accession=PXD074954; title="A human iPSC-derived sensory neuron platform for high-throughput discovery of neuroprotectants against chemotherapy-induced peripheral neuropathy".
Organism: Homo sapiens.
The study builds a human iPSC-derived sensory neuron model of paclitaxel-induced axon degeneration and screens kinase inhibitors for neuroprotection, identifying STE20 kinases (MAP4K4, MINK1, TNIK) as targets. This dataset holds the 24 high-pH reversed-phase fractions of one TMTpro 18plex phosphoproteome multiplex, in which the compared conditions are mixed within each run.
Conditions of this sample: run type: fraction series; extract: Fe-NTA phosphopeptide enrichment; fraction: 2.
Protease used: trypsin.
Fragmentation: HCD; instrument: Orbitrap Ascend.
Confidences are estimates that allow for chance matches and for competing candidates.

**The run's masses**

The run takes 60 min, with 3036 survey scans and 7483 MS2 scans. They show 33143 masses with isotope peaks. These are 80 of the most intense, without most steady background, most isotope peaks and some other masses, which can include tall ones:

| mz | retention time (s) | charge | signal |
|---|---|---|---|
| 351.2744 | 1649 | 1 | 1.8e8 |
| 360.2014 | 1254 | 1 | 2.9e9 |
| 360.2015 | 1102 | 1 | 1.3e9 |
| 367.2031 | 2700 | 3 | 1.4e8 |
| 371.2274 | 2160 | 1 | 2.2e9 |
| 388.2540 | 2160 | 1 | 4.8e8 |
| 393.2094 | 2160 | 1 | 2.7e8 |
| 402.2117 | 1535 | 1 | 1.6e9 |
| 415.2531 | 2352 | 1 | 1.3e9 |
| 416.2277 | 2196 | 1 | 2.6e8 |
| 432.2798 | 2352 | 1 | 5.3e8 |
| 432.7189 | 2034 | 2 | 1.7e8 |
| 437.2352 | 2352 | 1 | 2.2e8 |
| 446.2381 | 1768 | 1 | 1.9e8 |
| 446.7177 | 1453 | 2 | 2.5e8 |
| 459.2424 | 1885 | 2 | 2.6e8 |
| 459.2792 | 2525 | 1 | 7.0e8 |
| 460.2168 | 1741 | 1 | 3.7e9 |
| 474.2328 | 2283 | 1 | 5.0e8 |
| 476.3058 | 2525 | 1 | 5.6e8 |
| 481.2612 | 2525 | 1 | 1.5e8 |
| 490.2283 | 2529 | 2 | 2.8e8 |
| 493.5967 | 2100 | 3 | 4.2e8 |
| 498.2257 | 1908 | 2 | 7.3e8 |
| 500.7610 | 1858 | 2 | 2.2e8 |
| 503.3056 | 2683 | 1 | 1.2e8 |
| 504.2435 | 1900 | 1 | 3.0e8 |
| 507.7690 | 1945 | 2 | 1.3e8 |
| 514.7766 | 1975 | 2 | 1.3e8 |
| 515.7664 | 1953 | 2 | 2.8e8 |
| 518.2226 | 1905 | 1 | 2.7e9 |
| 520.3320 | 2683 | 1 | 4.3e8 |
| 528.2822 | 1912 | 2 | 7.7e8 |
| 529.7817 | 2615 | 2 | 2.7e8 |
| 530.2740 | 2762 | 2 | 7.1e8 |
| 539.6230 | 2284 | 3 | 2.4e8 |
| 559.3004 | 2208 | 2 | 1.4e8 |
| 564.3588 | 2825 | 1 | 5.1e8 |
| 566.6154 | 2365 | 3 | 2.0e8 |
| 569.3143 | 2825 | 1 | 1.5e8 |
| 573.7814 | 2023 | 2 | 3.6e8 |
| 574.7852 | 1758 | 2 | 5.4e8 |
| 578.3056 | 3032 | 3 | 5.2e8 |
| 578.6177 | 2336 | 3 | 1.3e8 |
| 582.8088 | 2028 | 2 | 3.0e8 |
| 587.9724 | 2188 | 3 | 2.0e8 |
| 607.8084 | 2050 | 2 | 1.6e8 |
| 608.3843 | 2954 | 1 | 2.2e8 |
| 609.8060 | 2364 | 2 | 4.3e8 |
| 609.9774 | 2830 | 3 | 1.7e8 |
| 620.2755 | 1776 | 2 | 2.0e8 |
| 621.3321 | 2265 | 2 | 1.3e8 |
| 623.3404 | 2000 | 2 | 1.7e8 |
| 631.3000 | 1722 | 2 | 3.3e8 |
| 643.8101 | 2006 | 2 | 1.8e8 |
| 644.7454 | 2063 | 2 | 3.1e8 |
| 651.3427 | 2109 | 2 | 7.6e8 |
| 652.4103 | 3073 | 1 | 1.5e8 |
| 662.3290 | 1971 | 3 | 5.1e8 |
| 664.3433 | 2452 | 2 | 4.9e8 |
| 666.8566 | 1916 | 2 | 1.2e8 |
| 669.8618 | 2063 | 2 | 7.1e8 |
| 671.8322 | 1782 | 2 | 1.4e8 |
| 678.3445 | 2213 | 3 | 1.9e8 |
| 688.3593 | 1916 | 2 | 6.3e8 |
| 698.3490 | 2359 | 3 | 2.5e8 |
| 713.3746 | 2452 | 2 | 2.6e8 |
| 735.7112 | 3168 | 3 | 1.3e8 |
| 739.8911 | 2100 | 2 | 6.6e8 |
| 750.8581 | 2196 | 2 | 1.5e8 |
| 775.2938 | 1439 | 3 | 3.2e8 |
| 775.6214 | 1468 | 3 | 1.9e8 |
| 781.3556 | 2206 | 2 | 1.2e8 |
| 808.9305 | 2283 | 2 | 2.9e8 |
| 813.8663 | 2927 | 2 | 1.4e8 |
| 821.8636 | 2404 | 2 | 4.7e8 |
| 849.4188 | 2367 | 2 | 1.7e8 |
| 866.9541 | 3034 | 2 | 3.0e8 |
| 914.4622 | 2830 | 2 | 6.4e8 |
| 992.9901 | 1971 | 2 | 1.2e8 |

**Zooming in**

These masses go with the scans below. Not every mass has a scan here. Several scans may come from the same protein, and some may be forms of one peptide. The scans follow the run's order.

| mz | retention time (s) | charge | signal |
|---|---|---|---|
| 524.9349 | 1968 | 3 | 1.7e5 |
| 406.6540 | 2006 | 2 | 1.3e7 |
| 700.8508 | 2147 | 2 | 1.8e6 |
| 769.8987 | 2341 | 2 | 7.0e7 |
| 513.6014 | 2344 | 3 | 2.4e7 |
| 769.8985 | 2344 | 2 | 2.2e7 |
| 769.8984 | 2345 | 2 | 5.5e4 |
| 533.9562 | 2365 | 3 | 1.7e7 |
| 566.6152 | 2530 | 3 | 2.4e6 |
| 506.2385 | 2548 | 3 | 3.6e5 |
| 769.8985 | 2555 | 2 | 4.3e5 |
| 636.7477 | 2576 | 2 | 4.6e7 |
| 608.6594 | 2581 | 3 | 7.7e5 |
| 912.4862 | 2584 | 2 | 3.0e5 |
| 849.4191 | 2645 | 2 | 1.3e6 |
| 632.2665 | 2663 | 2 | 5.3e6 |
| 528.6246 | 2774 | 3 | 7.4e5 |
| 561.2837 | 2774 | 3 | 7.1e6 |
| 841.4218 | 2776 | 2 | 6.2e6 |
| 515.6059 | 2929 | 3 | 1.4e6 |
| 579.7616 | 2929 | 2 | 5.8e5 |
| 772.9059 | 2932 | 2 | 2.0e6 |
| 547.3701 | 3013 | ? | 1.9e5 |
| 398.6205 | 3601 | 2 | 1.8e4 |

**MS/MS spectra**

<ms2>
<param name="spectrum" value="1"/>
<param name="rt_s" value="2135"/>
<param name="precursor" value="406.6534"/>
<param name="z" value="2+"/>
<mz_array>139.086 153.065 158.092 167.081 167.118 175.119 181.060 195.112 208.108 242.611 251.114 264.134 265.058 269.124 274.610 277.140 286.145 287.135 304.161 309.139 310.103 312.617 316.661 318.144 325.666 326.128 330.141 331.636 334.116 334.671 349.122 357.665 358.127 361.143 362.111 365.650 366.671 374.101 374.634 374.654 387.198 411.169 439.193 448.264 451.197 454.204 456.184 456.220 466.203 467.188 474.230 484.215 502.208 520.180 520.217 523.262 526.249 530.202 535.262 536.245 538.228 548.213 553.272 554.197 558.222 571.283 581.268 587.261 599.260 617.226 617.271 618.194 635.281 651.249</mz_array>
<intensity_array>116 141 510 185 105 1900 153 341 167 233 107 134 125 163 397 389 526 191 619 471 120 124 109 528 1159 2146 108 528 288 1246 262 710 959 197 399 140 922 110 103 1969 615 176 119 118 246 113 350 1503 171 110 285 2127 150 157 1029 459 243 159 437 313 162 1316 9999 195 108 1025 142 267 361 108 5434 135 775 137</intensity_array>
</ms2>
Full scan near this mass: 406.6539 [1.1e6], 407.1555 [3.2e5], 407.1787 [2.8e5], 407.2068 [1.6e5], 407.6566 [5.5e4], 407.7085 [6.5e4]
Matched peaks: no assignments
Top candidate: no reliable match

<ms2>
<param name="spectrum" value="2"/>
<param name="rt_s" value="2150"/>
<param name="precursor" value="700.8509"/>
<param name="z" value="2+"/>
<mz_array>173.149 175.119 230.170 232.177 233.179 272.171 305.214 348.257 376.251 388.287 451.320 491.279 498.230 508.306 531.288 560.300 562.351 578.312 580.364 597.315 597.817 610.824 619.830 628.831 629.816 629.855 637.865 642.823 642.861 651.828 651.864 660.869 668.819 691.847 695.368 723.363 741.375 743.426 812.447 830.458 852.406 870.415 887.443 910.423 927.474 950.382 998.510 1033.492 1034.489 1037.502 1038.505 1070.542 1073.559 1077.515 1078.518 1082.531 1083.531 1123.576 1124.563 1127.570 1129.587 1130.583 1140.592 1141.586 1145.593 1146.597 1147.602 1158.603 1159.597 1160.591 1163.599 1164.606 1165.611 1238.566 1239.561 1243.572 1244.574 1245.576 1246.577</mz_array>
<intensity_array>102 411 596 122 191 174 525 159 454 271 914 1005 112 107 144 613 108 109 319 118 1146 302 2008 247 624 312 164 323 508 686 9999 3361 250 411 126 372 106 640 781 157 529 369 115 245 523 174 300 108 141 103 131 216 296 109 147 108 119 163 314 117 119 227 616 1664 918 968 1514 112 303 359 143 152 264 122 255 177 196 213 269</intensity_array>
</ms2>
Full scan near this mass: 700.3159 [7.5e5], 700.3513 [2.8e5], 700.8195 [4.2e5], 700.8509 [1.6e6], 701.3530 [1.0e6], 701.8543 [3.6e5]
Matched peaks: no assignments
Top candidate: unidentified

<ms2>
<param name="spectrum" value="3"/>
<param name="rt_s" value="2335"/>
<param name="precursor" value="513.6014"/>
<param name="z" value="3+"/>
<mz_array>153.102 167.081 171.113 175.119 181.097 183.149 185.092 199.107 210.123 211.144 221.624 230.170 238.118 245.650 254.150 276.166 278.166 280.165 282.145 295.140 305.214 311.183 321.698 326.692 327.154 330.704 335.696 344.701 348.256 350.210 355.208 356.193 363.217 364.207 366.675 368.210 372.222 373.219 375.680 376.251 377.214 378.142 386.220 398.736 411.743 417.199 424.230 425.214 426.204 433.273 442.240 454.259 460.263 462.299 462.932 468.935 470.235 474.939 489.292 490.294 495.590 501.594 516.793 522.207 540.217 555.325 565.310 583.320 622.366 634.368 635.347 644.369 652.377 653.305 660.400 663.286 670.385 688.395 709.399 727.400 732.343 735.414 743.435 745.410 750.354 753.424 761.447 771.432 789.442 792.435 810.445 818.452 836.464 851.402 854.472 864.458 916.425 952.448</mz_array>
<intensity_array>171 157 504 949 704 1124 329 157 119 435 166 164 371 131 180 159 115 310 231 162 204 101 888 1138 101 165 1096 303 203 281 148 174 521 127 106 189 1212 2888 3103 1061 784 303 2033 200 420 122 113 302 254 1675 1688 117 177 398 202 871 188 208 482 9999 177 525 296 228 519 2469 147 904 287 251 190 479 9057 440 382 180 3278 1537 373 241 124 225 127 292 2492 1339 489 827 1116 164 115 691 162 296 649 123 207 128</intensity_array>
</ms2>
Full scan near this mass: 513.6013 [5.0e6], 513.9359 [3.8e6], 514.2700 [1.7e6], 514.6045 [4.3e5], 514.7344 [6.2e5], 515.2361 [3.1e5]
Matched peaks:
  171.113 PT-CO internal
  175.119 y1
  181.097 PT-H2O internal
  183.149 PL-CO internal
  199.107 PT internal
  211.144 PL internal
  221.624 y4-H3PO4^2+
  276.166 y2
  278.166 y5-H3PO4^2+
  305.214 tag ion
  326.692 y6-H3PO4^2+
  327.154 y5^2+
  348.256 a1
  355.208 y3-H2O
  356.193 y3-NH3
  366.675 y6-H2O^2+
  373.219 y3
  375.680 y6^2+
  376.251 b1
  377.214 y7-H3PO4^2+
  378.142 PLS[+79.9663] internal
  417.199 y7-H2O^2+
  426.204 y7^2+
  433.273 b2
  442.240 y4-H3PO4
  462.299 a3
  490.294 b3
  522.207 y4-H2O
  540.217 y4
  555.325 y5-H3PO4
  652.377 y6-H3PO4
  653.305 y5
  660.400 a5
  670.385 b5-H2O
  688.395 b5
  732.343 y6-H2O
  750.354 y6
  753.424 y7-H3PO4
  761.447 a6
  771.432 b6-H2O
  789.442 b6
  851.402 y7
  854.472 y8-H3PO4
  952.448 y8
Top candidate: [+304.2071]-AGGPTTPLS[+79.9663]PTR (secure)
Protein: Lamin-B1 (LMNB1, P20700)

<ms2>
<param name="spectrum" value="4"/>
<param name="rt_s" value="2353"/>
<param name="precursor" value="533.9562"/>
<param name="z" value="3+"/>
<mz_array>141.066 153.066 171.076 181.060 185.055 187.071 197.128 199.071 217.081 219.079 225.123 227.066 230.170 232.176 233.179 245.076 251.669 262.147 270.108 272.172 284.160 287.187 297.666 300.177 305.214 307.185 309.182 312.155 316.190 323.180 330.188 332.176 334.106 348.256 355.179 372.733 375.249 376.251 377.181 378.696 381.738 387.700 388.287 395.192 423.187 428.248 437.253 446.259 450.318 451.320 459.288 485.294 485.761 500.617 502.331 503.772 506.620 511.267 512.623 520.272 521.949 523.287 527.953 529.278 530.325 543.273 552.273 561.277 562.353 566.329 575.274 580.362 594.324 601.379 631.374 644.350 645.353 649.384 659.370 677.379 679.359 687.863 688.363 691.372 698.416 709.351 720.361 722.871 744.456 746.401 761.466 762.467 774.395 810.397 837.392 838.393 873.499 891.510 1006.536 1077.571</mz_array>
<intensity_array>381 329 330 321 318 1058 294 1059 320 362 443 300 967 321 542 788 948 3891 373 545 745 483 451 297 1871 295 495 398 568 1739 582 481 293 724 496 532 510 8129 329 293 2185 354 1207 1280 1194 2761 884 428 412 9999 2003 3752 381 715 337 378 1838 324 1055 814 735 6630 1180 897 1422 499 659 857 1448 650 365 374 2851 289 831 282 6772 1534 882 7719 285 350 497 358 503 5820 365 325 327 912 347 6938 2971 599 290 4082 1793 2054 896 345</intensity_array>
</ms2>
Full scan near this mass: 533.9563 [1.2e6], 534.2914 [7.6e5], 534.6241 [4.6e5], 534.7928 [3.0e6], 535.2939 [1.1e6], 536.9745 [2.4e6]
Matched peaks:
  171.076 S[-18.0106]E-CO internal
  181.060 S[-18.0106]E-H2O internal
  187.071 AD internal
  199.071 S[-18.0106]E internal
  217.081 DE-CO internal
  219.079 M[+15.9949]A internal
  227.066 DE-H2O internal
  245.076 DE internal
  305.214 tag ion
  312.155 ELS[-18.0106] internal
  316.190 y3-H2O^2+
  334.106 M[+15.9949]AD internal
  348.256 a1
  372.733 y4-H2O^2+
  376.251 b1
  381.738 y4^2+
  437.253 y5-H2O^2+
  446.259 y5^2+
  451.320 y1
  459.288 b2-CH4SO
  503.772 y6^2+
  512.623 prec-CH4SO^3+
  523.287 b2
  527.953 prec-H2O^3+
  530.325 b3-CH4SO
  562.353 y2-H2O
  566.329 a3
  580.362 y2
  594.324 b3
  631.374 y3-H2O
  645.353 b4-CH4SO
  649.384 y3
  709.351 b4
  744.456 y4-H2O
  762.467 y4
  774.395 b5-CH4SO
  810.397 a5
  838.393 b5
  873.499 y5-H2O
  891.510 y5
  1006.536 y6
  1077.571 y7
Top candidate: [+304.2071]-AM[+15.9949]ADELS[-18.0106]EK[+304.2071] (probable)
Protein: Caveolin-1 (CAV1, Q03135)

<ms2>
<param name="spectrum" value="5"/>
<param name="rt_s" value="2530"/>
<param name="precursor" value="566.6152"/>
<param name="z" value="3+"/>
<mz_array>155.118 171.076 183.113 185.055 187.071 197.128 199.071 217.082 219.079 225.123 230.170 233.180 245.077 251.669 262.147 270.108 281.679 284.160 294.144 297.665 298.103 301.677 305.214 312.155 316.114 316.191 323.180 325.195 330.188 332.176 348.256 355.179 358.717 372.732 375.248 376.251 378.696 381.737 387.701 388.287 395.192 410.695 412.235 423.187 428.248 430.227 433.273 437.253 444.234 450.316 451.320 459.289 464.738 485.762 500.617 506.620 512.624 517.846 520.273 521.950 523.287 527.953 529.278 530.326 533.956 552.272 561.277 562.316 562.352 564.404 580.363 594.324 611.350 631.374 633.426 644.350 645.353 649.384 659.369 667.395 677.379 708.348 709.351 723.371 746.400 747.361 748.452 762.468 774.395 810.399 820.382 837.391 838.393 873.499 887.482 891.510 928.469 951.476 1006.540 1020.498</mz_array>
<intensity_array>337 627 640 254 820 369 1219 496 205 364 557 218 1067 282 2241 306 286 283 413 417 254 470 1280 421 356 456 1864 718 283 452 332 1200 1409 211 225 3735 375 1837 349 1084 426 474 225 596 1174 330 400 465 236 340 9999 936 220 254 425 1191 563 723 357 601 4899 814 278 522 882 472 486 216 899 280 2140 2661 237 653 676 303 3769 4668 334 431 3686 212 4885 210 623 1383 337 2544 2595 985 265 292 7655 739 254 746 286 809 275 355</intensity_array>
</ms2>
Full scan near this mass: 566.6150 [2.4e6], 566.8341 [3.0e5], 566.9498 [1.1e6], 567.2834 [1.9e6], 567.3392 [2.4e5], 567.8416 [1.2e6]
Relative to scan 4, the neutral mass is about 97.98 Da heavier. The peaks in common include scan 4's b1, b2, b3, b4, b5, y1 and y2. Shifted by that mass: scan 4's y3 to 747.361.
Matched peaks:
  187.071 AD internal
  217.082 DE-CO internal
  219.079 M[+15.9949]A internal
  245.077 DE internal
  281.679 y2-H2O^2+
  298.103 ADE-H2O internal
  305.214 tag ion
  316.114 ADE internal
  325.195 y3-H3PO4^2+
  348.256 a1
  376.251 b1
  381.737 y4-H3PO4^2+
  451.320 y1
  459.289 b2-CH4SO
  523.287 b2
  530.326 b3-CH4SO
  533.956 prec-H3PO4^3+
  562.352 y2-H2O
  580.363 y2
  594.324 b3
  645.353 b4-CH4SO
  649.384 y3-H3PO4
  709.351 b4
  747.361 y3
  762.468 y4-H3PO4
  774.395 b5-CH4SO
  810.399 a5
  820.382 b5-H2O
  838.393 b5
  887.482 b6-CH4SO
  891.510 y5-H3PO4
  951.476 b6
  1006.540 y6-H3PO4
  1020.498 b7-H3PO4
Top candidate: [+304.2071]-AM[+15.9949]ADELS[+79.9663]EK[+304.2071] (secure)
Protein: Caveolin-1 (CAV1, Q03135)

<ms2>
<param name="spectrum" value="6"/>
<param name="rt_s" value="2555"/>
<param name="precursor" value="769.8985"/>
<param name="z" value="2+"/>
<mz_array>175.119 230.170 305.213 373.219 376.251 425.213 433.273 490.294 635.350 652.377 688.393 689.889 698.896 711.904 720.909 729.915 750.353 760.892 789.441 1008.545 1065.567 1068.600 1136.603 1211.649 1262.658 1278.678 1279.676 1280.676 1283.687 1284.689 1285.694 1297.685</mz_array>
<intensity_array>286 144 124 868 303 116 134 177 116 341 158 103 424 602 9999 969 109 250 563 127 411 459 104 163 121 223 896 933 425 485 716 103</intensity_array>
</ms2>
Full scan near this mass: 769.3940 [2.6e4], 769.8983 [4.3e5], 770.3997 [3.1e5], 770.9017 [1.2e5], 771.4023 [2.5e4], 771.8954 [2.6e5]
Same neutral mass as scan 3, in a different charge state, but 4 min later. The peaks in common include that scan's b1, b2, b3, b5, b6, y1, y3 and y6.
Matched peaks:
  175.119 y1
  305.213 tag ion
  373.219 y3
  376.251 b1
  433.273 b2
  490.294 b3
  652.377 y6-H3PO4
  688.393 b5
  720.909 prec-H3PO4^2+
  750.353 y6
  760.892 prec-H2O^2+
  789.441 b6
  1008.545 y10-H3PO4
  1065.567 y11-H3PO4
  1068.600 b9-H3PO4
Top candidate: [+304.2071]-AGGPTTPLS[+79.9663]PTR (secure)
Protein: Lamin-B1 (LMNB1, P20700)

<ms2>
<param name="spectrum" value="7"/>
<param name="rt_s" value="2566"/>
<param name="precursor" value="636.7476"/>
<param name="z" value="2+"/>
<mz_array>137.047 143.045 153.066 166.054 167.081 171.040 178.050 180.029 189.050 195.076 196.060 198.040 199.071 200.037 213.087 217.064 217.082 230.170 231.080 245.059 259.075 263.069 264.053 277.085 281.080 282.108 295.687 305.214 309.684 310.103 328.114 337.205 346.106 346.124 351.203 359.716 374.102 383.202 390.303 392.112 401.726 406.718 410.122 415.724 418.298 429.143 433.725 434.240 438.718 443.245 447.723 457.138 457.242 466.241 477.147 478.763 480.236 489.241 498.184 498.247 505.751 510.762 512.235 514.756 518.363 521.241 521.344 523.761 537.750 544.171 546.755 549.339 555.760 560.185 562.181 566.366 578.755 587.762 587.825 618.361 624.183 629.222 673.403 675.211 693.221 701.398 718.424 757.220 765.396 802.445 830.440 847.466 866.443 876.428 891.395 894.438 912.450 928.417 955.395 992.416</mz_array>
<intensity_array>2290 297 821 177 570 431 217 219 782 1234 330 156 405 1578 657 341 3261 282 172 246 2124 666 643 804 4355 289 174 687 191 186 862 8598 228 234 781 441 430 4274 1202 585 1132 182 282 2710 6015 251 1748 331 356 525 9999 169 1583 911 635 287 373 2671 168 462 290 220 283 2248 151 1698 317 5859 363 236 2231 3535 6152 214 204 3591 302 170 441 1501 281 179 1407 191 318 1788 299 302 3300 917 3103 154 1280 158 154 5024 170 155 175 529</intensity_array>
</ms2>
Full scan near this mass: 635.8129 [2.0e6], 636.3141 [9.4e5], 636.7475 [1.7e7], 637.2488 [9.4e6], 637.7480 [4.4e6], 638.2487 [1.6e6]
Matched peaks:
  217.082 y2-CH4SO
  263.069 y2-H2O
  281.080 y2
  305.214 tag ion
  346.124 y3-CH4SO
  390.303 a1
  392.112 y3-H2O
  410.122 y3
  418.298 b1
  521.344 a2
  549.339 b2
  587.762 prec-H3PO4^2+
  618.361 b3-H3PO4
  757.220 y6-H3PO4
  765.396 b4-H3PO4
  894.438 b5-H3PO4
  928.417 b5-CH4SO
  992.416 b5
Top candidate: [+304.2071]-LMS[+79.9663]M[+15.9949]EM[+15.9949]D (secure)
Protein: Prostaglandin F2 receptor negative regulator (PTGFRN, Q9P2B2)

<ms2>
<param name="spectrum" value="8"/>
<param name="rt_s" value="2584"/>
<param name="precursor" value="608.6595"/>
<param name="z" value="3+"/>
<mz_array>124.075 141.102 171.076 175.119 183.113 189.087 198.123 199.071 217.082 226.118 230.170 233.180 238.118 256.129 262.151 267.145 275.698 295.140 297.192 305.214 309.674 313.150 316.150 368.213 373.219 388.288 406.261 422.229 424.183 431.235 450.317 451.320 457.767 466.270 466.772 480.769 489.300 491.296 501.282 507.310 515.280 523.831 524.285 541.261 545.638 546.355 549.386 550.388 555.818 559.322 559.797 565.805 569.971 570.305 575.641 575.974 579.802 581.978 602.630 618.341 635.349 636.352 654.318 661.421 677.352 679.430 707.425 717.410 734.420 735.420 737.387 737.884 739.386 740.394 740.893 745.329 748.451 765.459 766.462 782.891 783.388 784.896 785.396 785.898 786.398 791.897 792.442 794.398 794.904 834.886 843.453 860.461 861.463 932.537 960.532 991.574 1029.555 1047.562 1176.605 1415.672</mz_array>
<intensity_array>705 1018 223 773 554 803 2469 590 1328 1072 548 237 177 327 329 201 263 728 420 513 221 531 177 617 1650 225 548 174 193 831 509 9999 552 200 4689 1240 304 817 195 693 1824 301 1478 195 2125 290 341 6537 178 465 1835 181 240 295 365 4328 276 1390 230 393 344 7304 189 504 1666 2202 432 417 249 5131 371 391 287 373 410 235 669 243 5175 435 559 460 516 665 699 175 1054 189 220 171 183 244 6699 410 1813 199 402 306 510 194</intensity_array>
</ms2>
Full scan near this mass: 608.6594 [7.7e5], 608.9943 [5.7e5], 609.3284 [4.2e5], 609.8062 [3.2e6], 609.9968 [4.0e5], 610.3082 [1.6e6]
Matched peaks:
  189.087 SE-CO internal
  199.071 SE-H2O internal
  217.082 SE internal
  275.698 y2^2+
  305.214 tag ion
  316.150 VSE internal
  406.261 b1
  451.320 y1
  489.300 b2-H2O
  507.310 b2
  550.388 y2
  618.341 b3-H2O
  636.352 b3
  661.421 y3-H2O
  679.430 y3
  707.425 a4
  717.410 b4-H2O
  735.420 b4
  748.451 y4-H2O
  766.462 y4
  792.442 b5
  861.463 b6-H3PO4
  960.532 b7-H3PO4
  991.574 y7-H3PO4
  1047.562 b8-H3PO4
  1176.605 b9-H3PO4
Top candidate: [+304.2071]-TTEVGS[+79.9663]VSEVK[+304.2071] (secure)
Protein: Band 4.1-like protein 2 (EPB41L2, O43491)

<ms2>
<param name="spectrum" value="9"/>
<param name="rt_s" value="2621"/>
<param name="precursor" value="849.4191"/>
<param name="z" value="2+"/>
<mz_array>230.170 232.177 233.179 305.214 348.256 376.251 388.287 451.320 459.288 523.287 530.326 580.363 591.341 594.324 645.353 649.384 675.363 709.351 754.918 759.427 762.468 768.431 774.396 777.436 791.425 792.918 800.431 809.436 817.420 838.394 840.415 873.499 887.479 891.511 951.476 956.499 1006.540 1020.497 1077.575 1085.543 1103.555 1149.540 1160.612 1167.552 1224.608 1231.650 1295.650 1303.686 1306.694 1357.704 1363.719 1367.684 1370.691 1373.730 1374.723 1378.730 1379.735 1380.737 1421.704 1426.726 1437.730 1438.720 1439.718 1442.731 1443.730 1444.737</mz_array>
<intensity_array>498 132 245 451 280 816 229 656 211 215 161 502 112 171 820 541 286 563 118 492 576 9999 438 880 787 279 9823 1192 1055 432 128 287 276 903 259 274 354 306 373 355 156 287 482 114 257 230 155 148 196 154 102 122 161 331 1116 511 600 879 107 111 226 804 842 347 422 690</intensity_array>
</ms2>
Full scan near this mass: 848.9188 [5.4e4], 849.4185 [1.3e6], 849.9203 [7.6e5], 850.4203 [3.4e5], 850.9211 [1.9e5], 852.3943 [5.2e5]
The same neutral mass as scan 5, in a different charge state, but 2 min later. The peaks in common include that scan's b1, b2, b3, b4, b5, b6, y1 and y2.
Matched peaks:
  305.214 tag ion
  348.256 a1
  376.251 b1
  451.320 y1
  459.288 b2-CH4SO
  523.287 b2
  530.326 b3-CH4SO
  580.363 y2
  594.324 b3
  645.353 b4-CH4SO
  649.384 y3-H3PO4
  709.351 b4
  762.468 y4-H3PO4
  774.396 b5-CH4SO
  800.431 prec-H3PO4^2+
  817.420 prec-CH4SO^2+
  838.394 b5
  840.415 prec-H2O^2+
  887.479 b6-CH4SO
  891.511 y5-H3PO4
  951.476 b6
  1006.540 y6-H3PO4
  1020.497 b7-H3PO4
  1077.575 y7-H3PO4
  1149.540 b8-H3PO4
  1224.608 y8-H3PO4
Top candidate: [+304.2071]-AM[+15.9949]ADELS[+79.9663]EK[+304.2071] (secure)
Protein: Caveolin-1 (CAV1, Q03135)

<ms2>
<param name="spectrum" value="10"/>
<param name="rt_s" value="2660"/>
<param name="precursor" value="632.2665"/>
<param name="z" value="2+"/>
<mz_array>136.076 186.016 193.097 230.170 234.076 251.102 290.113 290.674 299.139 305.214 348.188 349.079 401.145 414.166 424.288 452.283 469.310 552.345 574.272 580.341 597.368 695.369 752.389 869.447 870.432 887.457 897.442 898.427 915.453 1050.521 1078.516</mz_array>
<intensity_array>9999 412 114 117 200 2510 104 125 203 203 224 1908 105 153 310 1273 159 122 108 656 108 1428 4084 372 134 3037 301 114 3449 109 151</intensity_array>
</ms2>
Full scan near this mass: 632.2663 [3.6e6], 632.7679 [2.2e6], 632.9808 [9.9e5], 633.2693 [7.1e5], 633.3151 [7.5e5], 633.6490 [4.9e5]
Matched peaks:
  136.076 Y immonium
  186.016 y1
  251.102 y2-H3PO4
  305.214 tag ion
  349.079 y2
  414.166 y3-H3PO4
  424.288 a1
  452.283 b1
  552.345 a2
  580.341 b2
  695.369 b3
  752.389 b4
  887.457 a5
  897.442 b5-H2O
  898.427 b5-NH3
  915.453 b5
  1050.521 a6
  1078.516 b6
Top candidate: [+304.2071]-FQDGYYS[+79.9663] (secure)
Protein: ATP-dependent DNA/RNA helicase DHX36 (DHX36, Q9H2U1)

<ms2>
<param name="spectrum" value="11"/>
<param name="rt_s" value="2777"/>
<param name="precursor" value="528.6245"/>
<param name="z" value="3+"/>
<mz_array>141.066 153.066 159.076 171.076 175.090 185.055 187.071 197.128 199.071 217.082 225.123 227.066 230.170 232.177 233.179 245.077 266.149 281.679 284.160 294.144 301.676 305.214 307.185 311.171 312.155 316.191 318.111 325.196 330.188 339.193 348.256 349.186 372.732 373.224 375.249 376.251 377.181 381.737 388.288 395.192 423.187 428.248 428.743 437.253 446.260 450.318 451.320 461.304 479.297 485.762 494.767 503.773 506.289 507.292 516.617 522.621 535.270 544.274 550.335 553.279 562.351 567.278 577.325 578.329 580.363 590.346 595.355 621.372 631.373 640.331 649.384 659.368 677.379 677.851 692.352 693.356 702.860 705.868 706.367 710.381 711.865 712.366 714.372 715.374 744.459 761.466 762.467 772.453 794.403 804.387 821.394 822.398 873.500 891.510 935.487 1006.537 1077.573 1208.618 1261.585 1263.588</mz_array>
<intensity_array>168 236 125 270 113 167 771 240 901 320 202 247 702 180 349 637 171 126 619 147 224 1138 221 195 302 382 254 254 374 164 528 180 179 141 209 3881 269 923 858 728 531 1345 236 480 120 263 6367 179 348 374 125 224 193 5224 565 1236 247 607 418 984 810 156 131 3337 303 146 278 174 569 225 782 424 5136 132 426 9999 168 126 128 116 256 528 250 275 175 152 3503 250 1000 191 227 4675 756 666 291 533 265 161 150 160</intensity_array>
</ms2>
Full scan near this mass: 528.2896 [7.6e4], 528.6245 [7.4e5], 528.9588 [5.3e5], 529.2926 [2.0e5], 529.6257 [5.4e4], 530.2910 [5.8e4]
Compared with scan 4, this peptide measures about 16.00 Da lighter. Shared peaks include scan 4's y3, y4, y4^2+, y5, y5^2+, y6, y6^2+ and y7. Moved by the same mass: scan 4's b2 to 507.292, b3 to 578.329, b4 to 693.356, b5 to 822.398.
Matched peaks:
  159.076 AD-CO internal
  171.076 S[-18.0106]E-CO internal
  187.071 AD internal
  199.071 S[-18.0106]E internal
  217.082 DE-CO internal
  227.066 DE-H2O internal
  245.077 DE internal
  281.679 y2-H2O^2+
  294.144 ELS[-18.0106]-H2O internal
  305.214 tag ion
  312.155 ELS[-18.0106] internal
  316.191 y3-H2O^2+
  318.111 MAD internal
  325.196 y3^2+
  348.256 a1
  372.732 y4-H2O^2+
  373.224 y4-NH3^2+
  376.251 b1
  381.737 y4^2+
  437.253 y5-H2O^2+
  446.260 y5^2+
  451.320 y1
  479.297 a2
  494.767 y6-H2O^2+
  503.773 y6^2+
  507.292 b2
  522.621 prec-H2O^3+
  550.335 a3
  562.351 y2-H2O
  578.329 b3
  580.363 y2
  631.373 y3-H2O
  649.384 y3
  693.356 b4
  744.459 y4-H2O
  762.467 y4
  794.403 a5
  804.387 b5-H2O
  822.398 b5
  873.500 y5-H2O
  891.510 y5
  935.487 b6
  1006.537 y6
  1077.573 y7
  1208.618 y8
Top candidate: [+304.2071]-AMADELS[-18.0106]EK[+304.2071] (probable)
Protein: Caveolin-1 (CAV1, Q03135)

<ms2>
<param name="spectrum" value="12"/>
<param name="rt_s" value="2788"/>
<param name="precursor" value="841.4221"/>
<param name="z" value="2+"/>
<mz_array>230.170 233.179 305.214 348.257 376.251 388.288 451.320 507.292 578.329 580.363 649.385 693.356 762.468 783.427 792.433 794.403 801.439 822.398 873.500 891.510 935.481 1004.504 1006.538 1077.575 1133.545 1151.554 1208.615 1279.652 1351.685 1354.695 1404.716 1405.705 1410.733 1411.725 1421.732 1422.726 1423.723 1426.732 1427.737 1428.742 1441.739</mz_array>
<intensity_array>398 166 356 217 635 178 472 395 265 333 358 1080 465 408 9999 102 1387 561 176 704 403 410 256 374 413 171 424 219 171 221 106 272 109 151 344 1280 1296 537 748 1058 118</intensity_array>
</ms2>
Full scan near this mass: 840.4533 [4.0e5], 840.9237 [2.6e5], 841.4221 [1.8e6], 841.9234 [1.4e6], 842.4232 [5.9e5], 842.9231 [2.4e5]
Against scan 9, the neutral mass is about 15.99 Da lighter. Recurring here: that scan's b1, y1 and y2. Shifted by that mass: scan 9's b2 to 507.292, b3 to 578.329, b4 to 693.356, b5 to 822.398, b6 to 935.481.
Matched peaks:
  305.214 tag ion
  348.257 a1
  376.251 b1
  451.320 y1
  507.292 b2
  578.329 b3
  580.363 y2
  649.385 y3-H3PO4
  693.356 b4
  762.468 y4-H3PO4
  792.433 prec-H3PO4^2+
  794.403 a5
  822.398 b5
  891.510 y5-H3PO4
  935.481 b6
  1004.504 b7-H3PO4
  1006.538 y6-H3PO4
  1077.575 y7-H3PO4
  1133.545 b8-H3PO4
  1208.615 y8-H3PO4
Top candidate: [+304.2071]-AMADELS[+79.9663]EK[+304.2071] (secure)
Protein: Caveolin-1 (CAV1, Q03135)

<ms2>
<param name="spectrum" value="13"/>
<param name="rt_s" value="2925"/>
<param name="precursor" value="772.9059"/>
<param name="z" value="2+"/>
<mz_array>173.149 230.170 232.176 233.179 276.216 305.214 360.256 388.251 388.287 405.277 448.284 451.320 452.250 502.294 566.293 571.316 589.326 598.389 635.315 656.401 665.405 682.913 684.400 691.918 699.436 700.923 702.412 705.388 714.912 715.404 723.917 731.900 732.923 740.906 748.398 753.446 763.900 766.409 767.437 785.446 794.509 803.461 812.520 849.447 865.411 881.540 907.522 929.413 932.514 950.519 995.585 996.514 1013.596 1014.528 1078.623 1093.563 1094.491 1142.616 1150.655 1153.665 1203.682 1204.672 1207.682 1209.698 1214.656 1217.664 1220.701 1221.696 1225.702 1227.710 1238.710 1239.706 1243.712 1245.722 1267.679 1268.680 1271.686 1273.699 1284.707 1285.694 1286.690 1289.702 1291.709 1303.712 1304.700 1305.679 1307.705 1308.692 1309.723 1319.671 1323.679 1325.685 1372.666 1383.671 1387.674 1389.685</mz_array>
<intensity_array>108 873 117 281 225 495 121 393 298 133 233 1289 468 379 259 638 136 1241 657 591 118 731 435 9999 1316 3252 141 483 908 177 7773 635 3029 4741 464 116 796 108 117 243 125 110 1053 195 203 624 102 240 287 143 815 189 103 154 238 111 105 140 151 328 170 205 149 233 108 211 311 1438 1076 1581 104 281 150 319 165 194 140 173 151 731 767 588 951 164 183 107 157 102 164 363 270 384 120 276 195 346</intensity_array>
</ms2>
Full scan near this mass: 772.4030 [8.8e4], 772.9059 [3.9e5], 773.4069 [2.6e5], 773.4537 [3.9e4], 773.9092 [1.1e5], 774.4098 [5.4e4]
Matched peaks:
  305.214 tag ion
  451.320 y1
  452.250 b1
  502.294 b2-CH4SO
  566.293 b2
  598.389 y2
  635.315 b3-H3PO4
  699.436 y3
  723.917 prec-H3PO4^2+
  740.906 prec-CH4SO^2+
  748.398 b4-H3PO4
  763.900 prec-H2O^2+
  794.509 y4-H2O
  812.520 y4
  849.447 b5-H3PO4
  881.540 y5-H3PO4
  929.413 b5-H2O
  995.585 y6-H3PO4
  996.514 b6-H3PO4
  1093.563 y6
  1094.491 b6
Top candidate: [+304.2071]-M[+15.9949]NS[+79.9663]LTFK[+304.2071] (secure)
Protein: Dedicator of cytokinesis protein 7 (DOCK7, Q96N67)

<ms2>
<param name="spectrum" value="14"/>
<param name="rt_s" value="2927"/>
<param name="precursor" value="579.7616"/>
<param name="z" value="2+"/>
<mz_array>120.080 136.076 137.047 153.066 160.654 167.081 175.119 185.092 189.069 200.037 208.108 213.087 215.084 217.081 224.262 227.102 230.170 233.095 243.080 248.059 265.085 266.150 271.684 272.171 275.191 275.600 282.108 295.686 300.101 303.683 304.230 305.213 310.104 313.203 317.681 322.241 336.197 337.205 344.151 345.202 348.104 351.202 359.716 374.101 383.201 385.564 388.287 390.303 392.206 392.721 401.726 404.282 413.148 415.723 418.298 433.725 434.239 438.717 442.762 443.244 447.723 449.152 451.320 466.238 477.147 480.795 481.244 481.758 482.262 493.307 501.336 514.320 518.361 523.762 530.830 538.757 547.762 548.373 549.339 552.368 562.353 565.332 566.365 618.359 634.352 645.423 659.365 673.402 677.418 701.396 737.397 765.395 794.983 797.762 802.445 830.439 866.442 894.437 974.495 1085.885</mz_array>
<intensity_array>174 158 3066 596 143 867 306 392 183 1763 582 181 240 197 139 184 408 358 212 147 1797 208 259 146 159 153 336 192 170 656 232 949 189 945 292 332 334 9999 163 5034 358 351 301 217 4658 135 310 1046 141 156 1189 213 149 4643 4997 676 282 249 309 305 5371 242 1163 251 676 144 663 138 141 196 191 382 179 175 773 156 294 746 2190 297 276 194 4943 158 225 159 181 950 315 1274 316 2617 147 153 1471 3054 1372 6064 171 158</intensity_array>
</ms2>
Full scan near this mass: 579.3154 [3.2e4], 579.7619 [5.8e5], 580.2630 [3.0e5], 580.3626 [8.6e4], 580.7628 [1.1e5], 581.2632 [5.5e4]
Matched peaks:
  265.085 y2
  305.213 tag ion
  348.104 MS[-18.0106]M[+15.9949] internal
  390.303 a1
  418.298 b1
  477.147 MS[-18.0106]M[+15.9949]E internal
  547.762 prec-CH4SO^2+
  549.339 b2
  618.359 b3
  701.396 b4-CH4SO
  737.397 a4
  765.395 b4
  830.439 b5-CH4SO
  866.442 a5
  894.437 b5
Top candidate: [+304.2071]-LMS[-18.0106]M[+15.9949]EMD (uncertain); or [+304.2071]-LM[+15.9949]S[-18.0106]MEMD (outside chance)
These differ only in where the modification sits.
Protein: Prostaglandin F2 receptor negative regulator (PTGFRN, Q9P2B2)

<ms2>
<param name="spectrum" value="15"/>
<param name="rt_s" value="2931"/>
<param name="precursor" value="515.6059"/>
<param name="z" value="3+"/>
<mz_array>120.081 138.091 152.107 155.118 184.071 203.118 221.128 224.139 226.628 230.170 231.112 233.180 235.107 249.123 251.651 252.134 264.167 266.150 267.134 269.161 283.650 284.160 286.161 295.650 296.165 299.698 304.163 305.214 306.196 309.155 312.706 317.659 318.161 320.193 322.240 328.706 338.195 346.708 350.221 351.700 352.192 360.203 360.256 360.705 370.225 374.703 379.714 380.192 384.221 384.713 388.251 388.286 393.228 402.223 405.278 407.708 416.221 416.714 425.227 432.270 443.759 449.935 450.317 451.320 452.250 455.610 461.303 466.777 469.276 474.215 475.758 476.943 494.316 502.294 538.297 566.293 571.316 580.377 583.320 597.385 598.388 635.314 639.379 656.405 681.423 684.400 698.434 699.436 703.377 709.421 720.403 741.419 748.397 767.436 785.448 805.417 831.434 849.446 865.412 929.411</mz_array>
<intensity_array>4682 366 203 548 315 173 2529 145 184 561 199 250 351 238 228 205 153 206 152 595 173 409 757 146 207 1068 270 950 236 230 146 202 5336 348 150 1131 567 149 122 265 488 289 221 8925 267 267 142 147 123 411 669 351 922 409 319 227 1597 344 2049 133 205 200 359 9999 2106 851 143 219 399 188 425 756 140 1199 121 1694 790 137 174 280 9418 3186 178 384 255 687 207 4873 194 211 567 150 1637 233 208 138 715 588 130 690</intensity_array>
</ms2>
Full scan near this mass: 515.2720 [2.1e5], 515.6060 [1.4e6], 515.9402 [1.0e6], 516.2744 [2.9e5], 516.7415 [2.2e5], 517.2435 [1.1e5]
Same neutral mass as scan 13, at another charge and at about the same time. Recurring here: that scan's b1, b2, y1, y2 and y3.
Matched peaks:
  120.081 F immonium
  221.128 TF-CO internal
  231.112 TF-H2O internal
  249.123 TF internal
  299.698 y2^2+
  305.214 tag ion
  350.221 y3^2+
  451.320 y1
  452.250 b1
  502.294 b2-CH4SO
  538.297 a2
  566.293 b2
  580.377 y2-H2O
  598.388 y2
  635.314 b3-H3PO4
  681.423 y3-H2O
  699.436 y3
  748.397 b4-H3PO4
  849.446 b5-H3PO4
  929.411 b5-H2O
Top candidate: [+304.2071]-M[+15.9949]NS[+79.9663]LTFK[+304.2071] (secure)
Protein: Dedicator of cytokinesis protein 7 (DOCK7, Q96N67)

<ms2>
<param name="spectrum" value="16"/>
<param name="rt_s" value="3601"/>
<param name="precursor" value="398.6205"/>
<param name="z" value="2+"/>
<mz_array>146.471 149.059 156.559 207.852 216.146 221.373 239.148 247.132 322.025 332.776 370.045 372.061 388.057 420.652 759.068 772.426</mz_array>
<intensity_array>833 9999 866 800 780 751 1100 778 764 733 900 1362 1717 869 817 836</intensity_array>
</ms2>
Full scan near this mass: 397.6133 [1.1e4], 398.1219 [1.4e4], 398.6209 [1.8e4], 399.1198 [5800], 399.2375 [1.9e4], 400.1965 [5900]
Matched peaks: no assignments
Top candidate: unknown

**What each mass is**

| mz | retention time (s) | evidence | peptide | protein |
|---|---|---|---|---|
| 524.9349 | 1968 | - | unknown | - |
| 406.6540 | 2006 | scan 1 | unknown | - |
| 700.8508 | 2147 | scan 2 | unknown | - |
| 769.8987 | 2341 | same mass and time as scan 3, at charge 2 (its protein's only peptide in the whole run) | [+304.2071]-AGGPTTPLS[+79.9663]PTR | LMNB1 (rests on one peptide) |
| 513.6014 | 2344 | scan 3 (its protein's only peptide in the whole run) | [+304.2071]-AGGPTTPLS[+79.9663]PTR | LMNB1 (rests on one peptide) |
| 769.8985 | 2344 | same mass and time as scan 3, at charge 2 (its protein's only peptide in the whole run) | [+304.2071]-AGGPTTPLS[+79.9663]PTR | LMNB1 (rests on one peptide) |
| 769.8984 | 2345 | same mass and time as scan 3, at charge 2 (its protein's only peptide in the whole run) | [+304.2071]-AGGPTTPLS[+79.9663]PTR | LMNB1 (rests on one peptide) |
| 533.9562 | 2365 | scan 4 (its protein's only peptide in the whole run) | [+304.2071]-AM[+15.9949]ADELS[-18.0106]EK[+304.2071] | CAV1 (rests on one peptide) |
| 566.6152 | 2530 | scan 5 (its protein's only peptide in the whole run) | [+304.2071]-AM[+15.9949]ADELS[+79.9663]EK[+304.2071] | CAV1 (rests on one peptide) |
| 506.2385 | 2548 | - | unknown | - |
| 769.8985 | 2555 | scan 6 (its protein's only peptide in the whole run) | [+304.2071]-AGGPTTPLS[+79.9663]PTR | LMNB1 (rests on one peptide) |
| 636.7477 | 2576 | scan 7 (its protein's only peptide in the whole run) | [+304.2071]-LMS[+79.9663]M[+15.9949]EM[+15.9949]D | PTGFRN (rests on one peptide) |
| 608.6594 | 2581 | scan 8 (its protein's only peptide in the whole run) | [+304.2071]-TTEVGS[+79.9663]VSEVK[+304.2071] | EPB41L2 (rests on one peptide) |
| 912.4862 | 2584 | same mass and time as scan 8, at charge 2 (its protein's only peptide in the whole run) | [+304.2071]-TTEVGS[+79.9663]VSEVK[+304.2071] | EPB41L2 (rests on one peptide) |
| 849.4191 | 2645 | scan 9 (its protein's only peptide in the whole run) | [+304.2071]-AM[+15.9949]ADELS[+79.9663]EK[+304.2071] | CAV1 (rests on one peptide) |
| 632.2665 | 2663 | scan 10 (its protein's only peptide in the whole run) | [+304.2071]-FQDGYYS[+79.9663] | DHX36 (rests on one peptide) |
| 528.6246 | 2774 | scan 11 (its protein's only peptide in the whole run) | [+304.2071]-AMADELS[-18.0106]EK[+304.2071] | CAV1 (rests on one peptide) |
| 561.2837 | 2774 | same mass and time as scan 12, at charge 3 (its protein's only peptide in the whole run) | [+304.2071]-AMADELS[+79.9663]EK[+304.2071] | CAV1 (rests on one peptide) |
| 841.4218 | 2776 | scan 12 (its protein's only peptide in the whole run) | [+304.2071]-AMADELS[+79.9663]EK[+304.2071] | CAV1 (rests on one peptide) |
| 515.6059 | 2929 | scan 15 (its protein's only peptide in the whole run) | [+304.2071]-M[+15.9949]NS[+79.9663]LTFK[+304.2071] | DOCK7 (rests on one peptide) |
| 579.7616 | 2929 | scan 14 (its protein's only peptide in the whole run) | [+304.2071]-LMS[-18.0106]M[+15.9949]EMD (site uncertain) | PTGFRN (rests on one peptide) |
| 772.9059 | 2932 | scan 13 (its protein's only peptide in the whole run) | [+304.2071]-M[+15.9949]NS[+79.9663]LTFK[+304.2071] | DOCK7 (rests on one peptide) |
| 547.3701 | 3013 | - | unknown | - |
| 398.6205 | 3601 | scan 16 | unknown | - |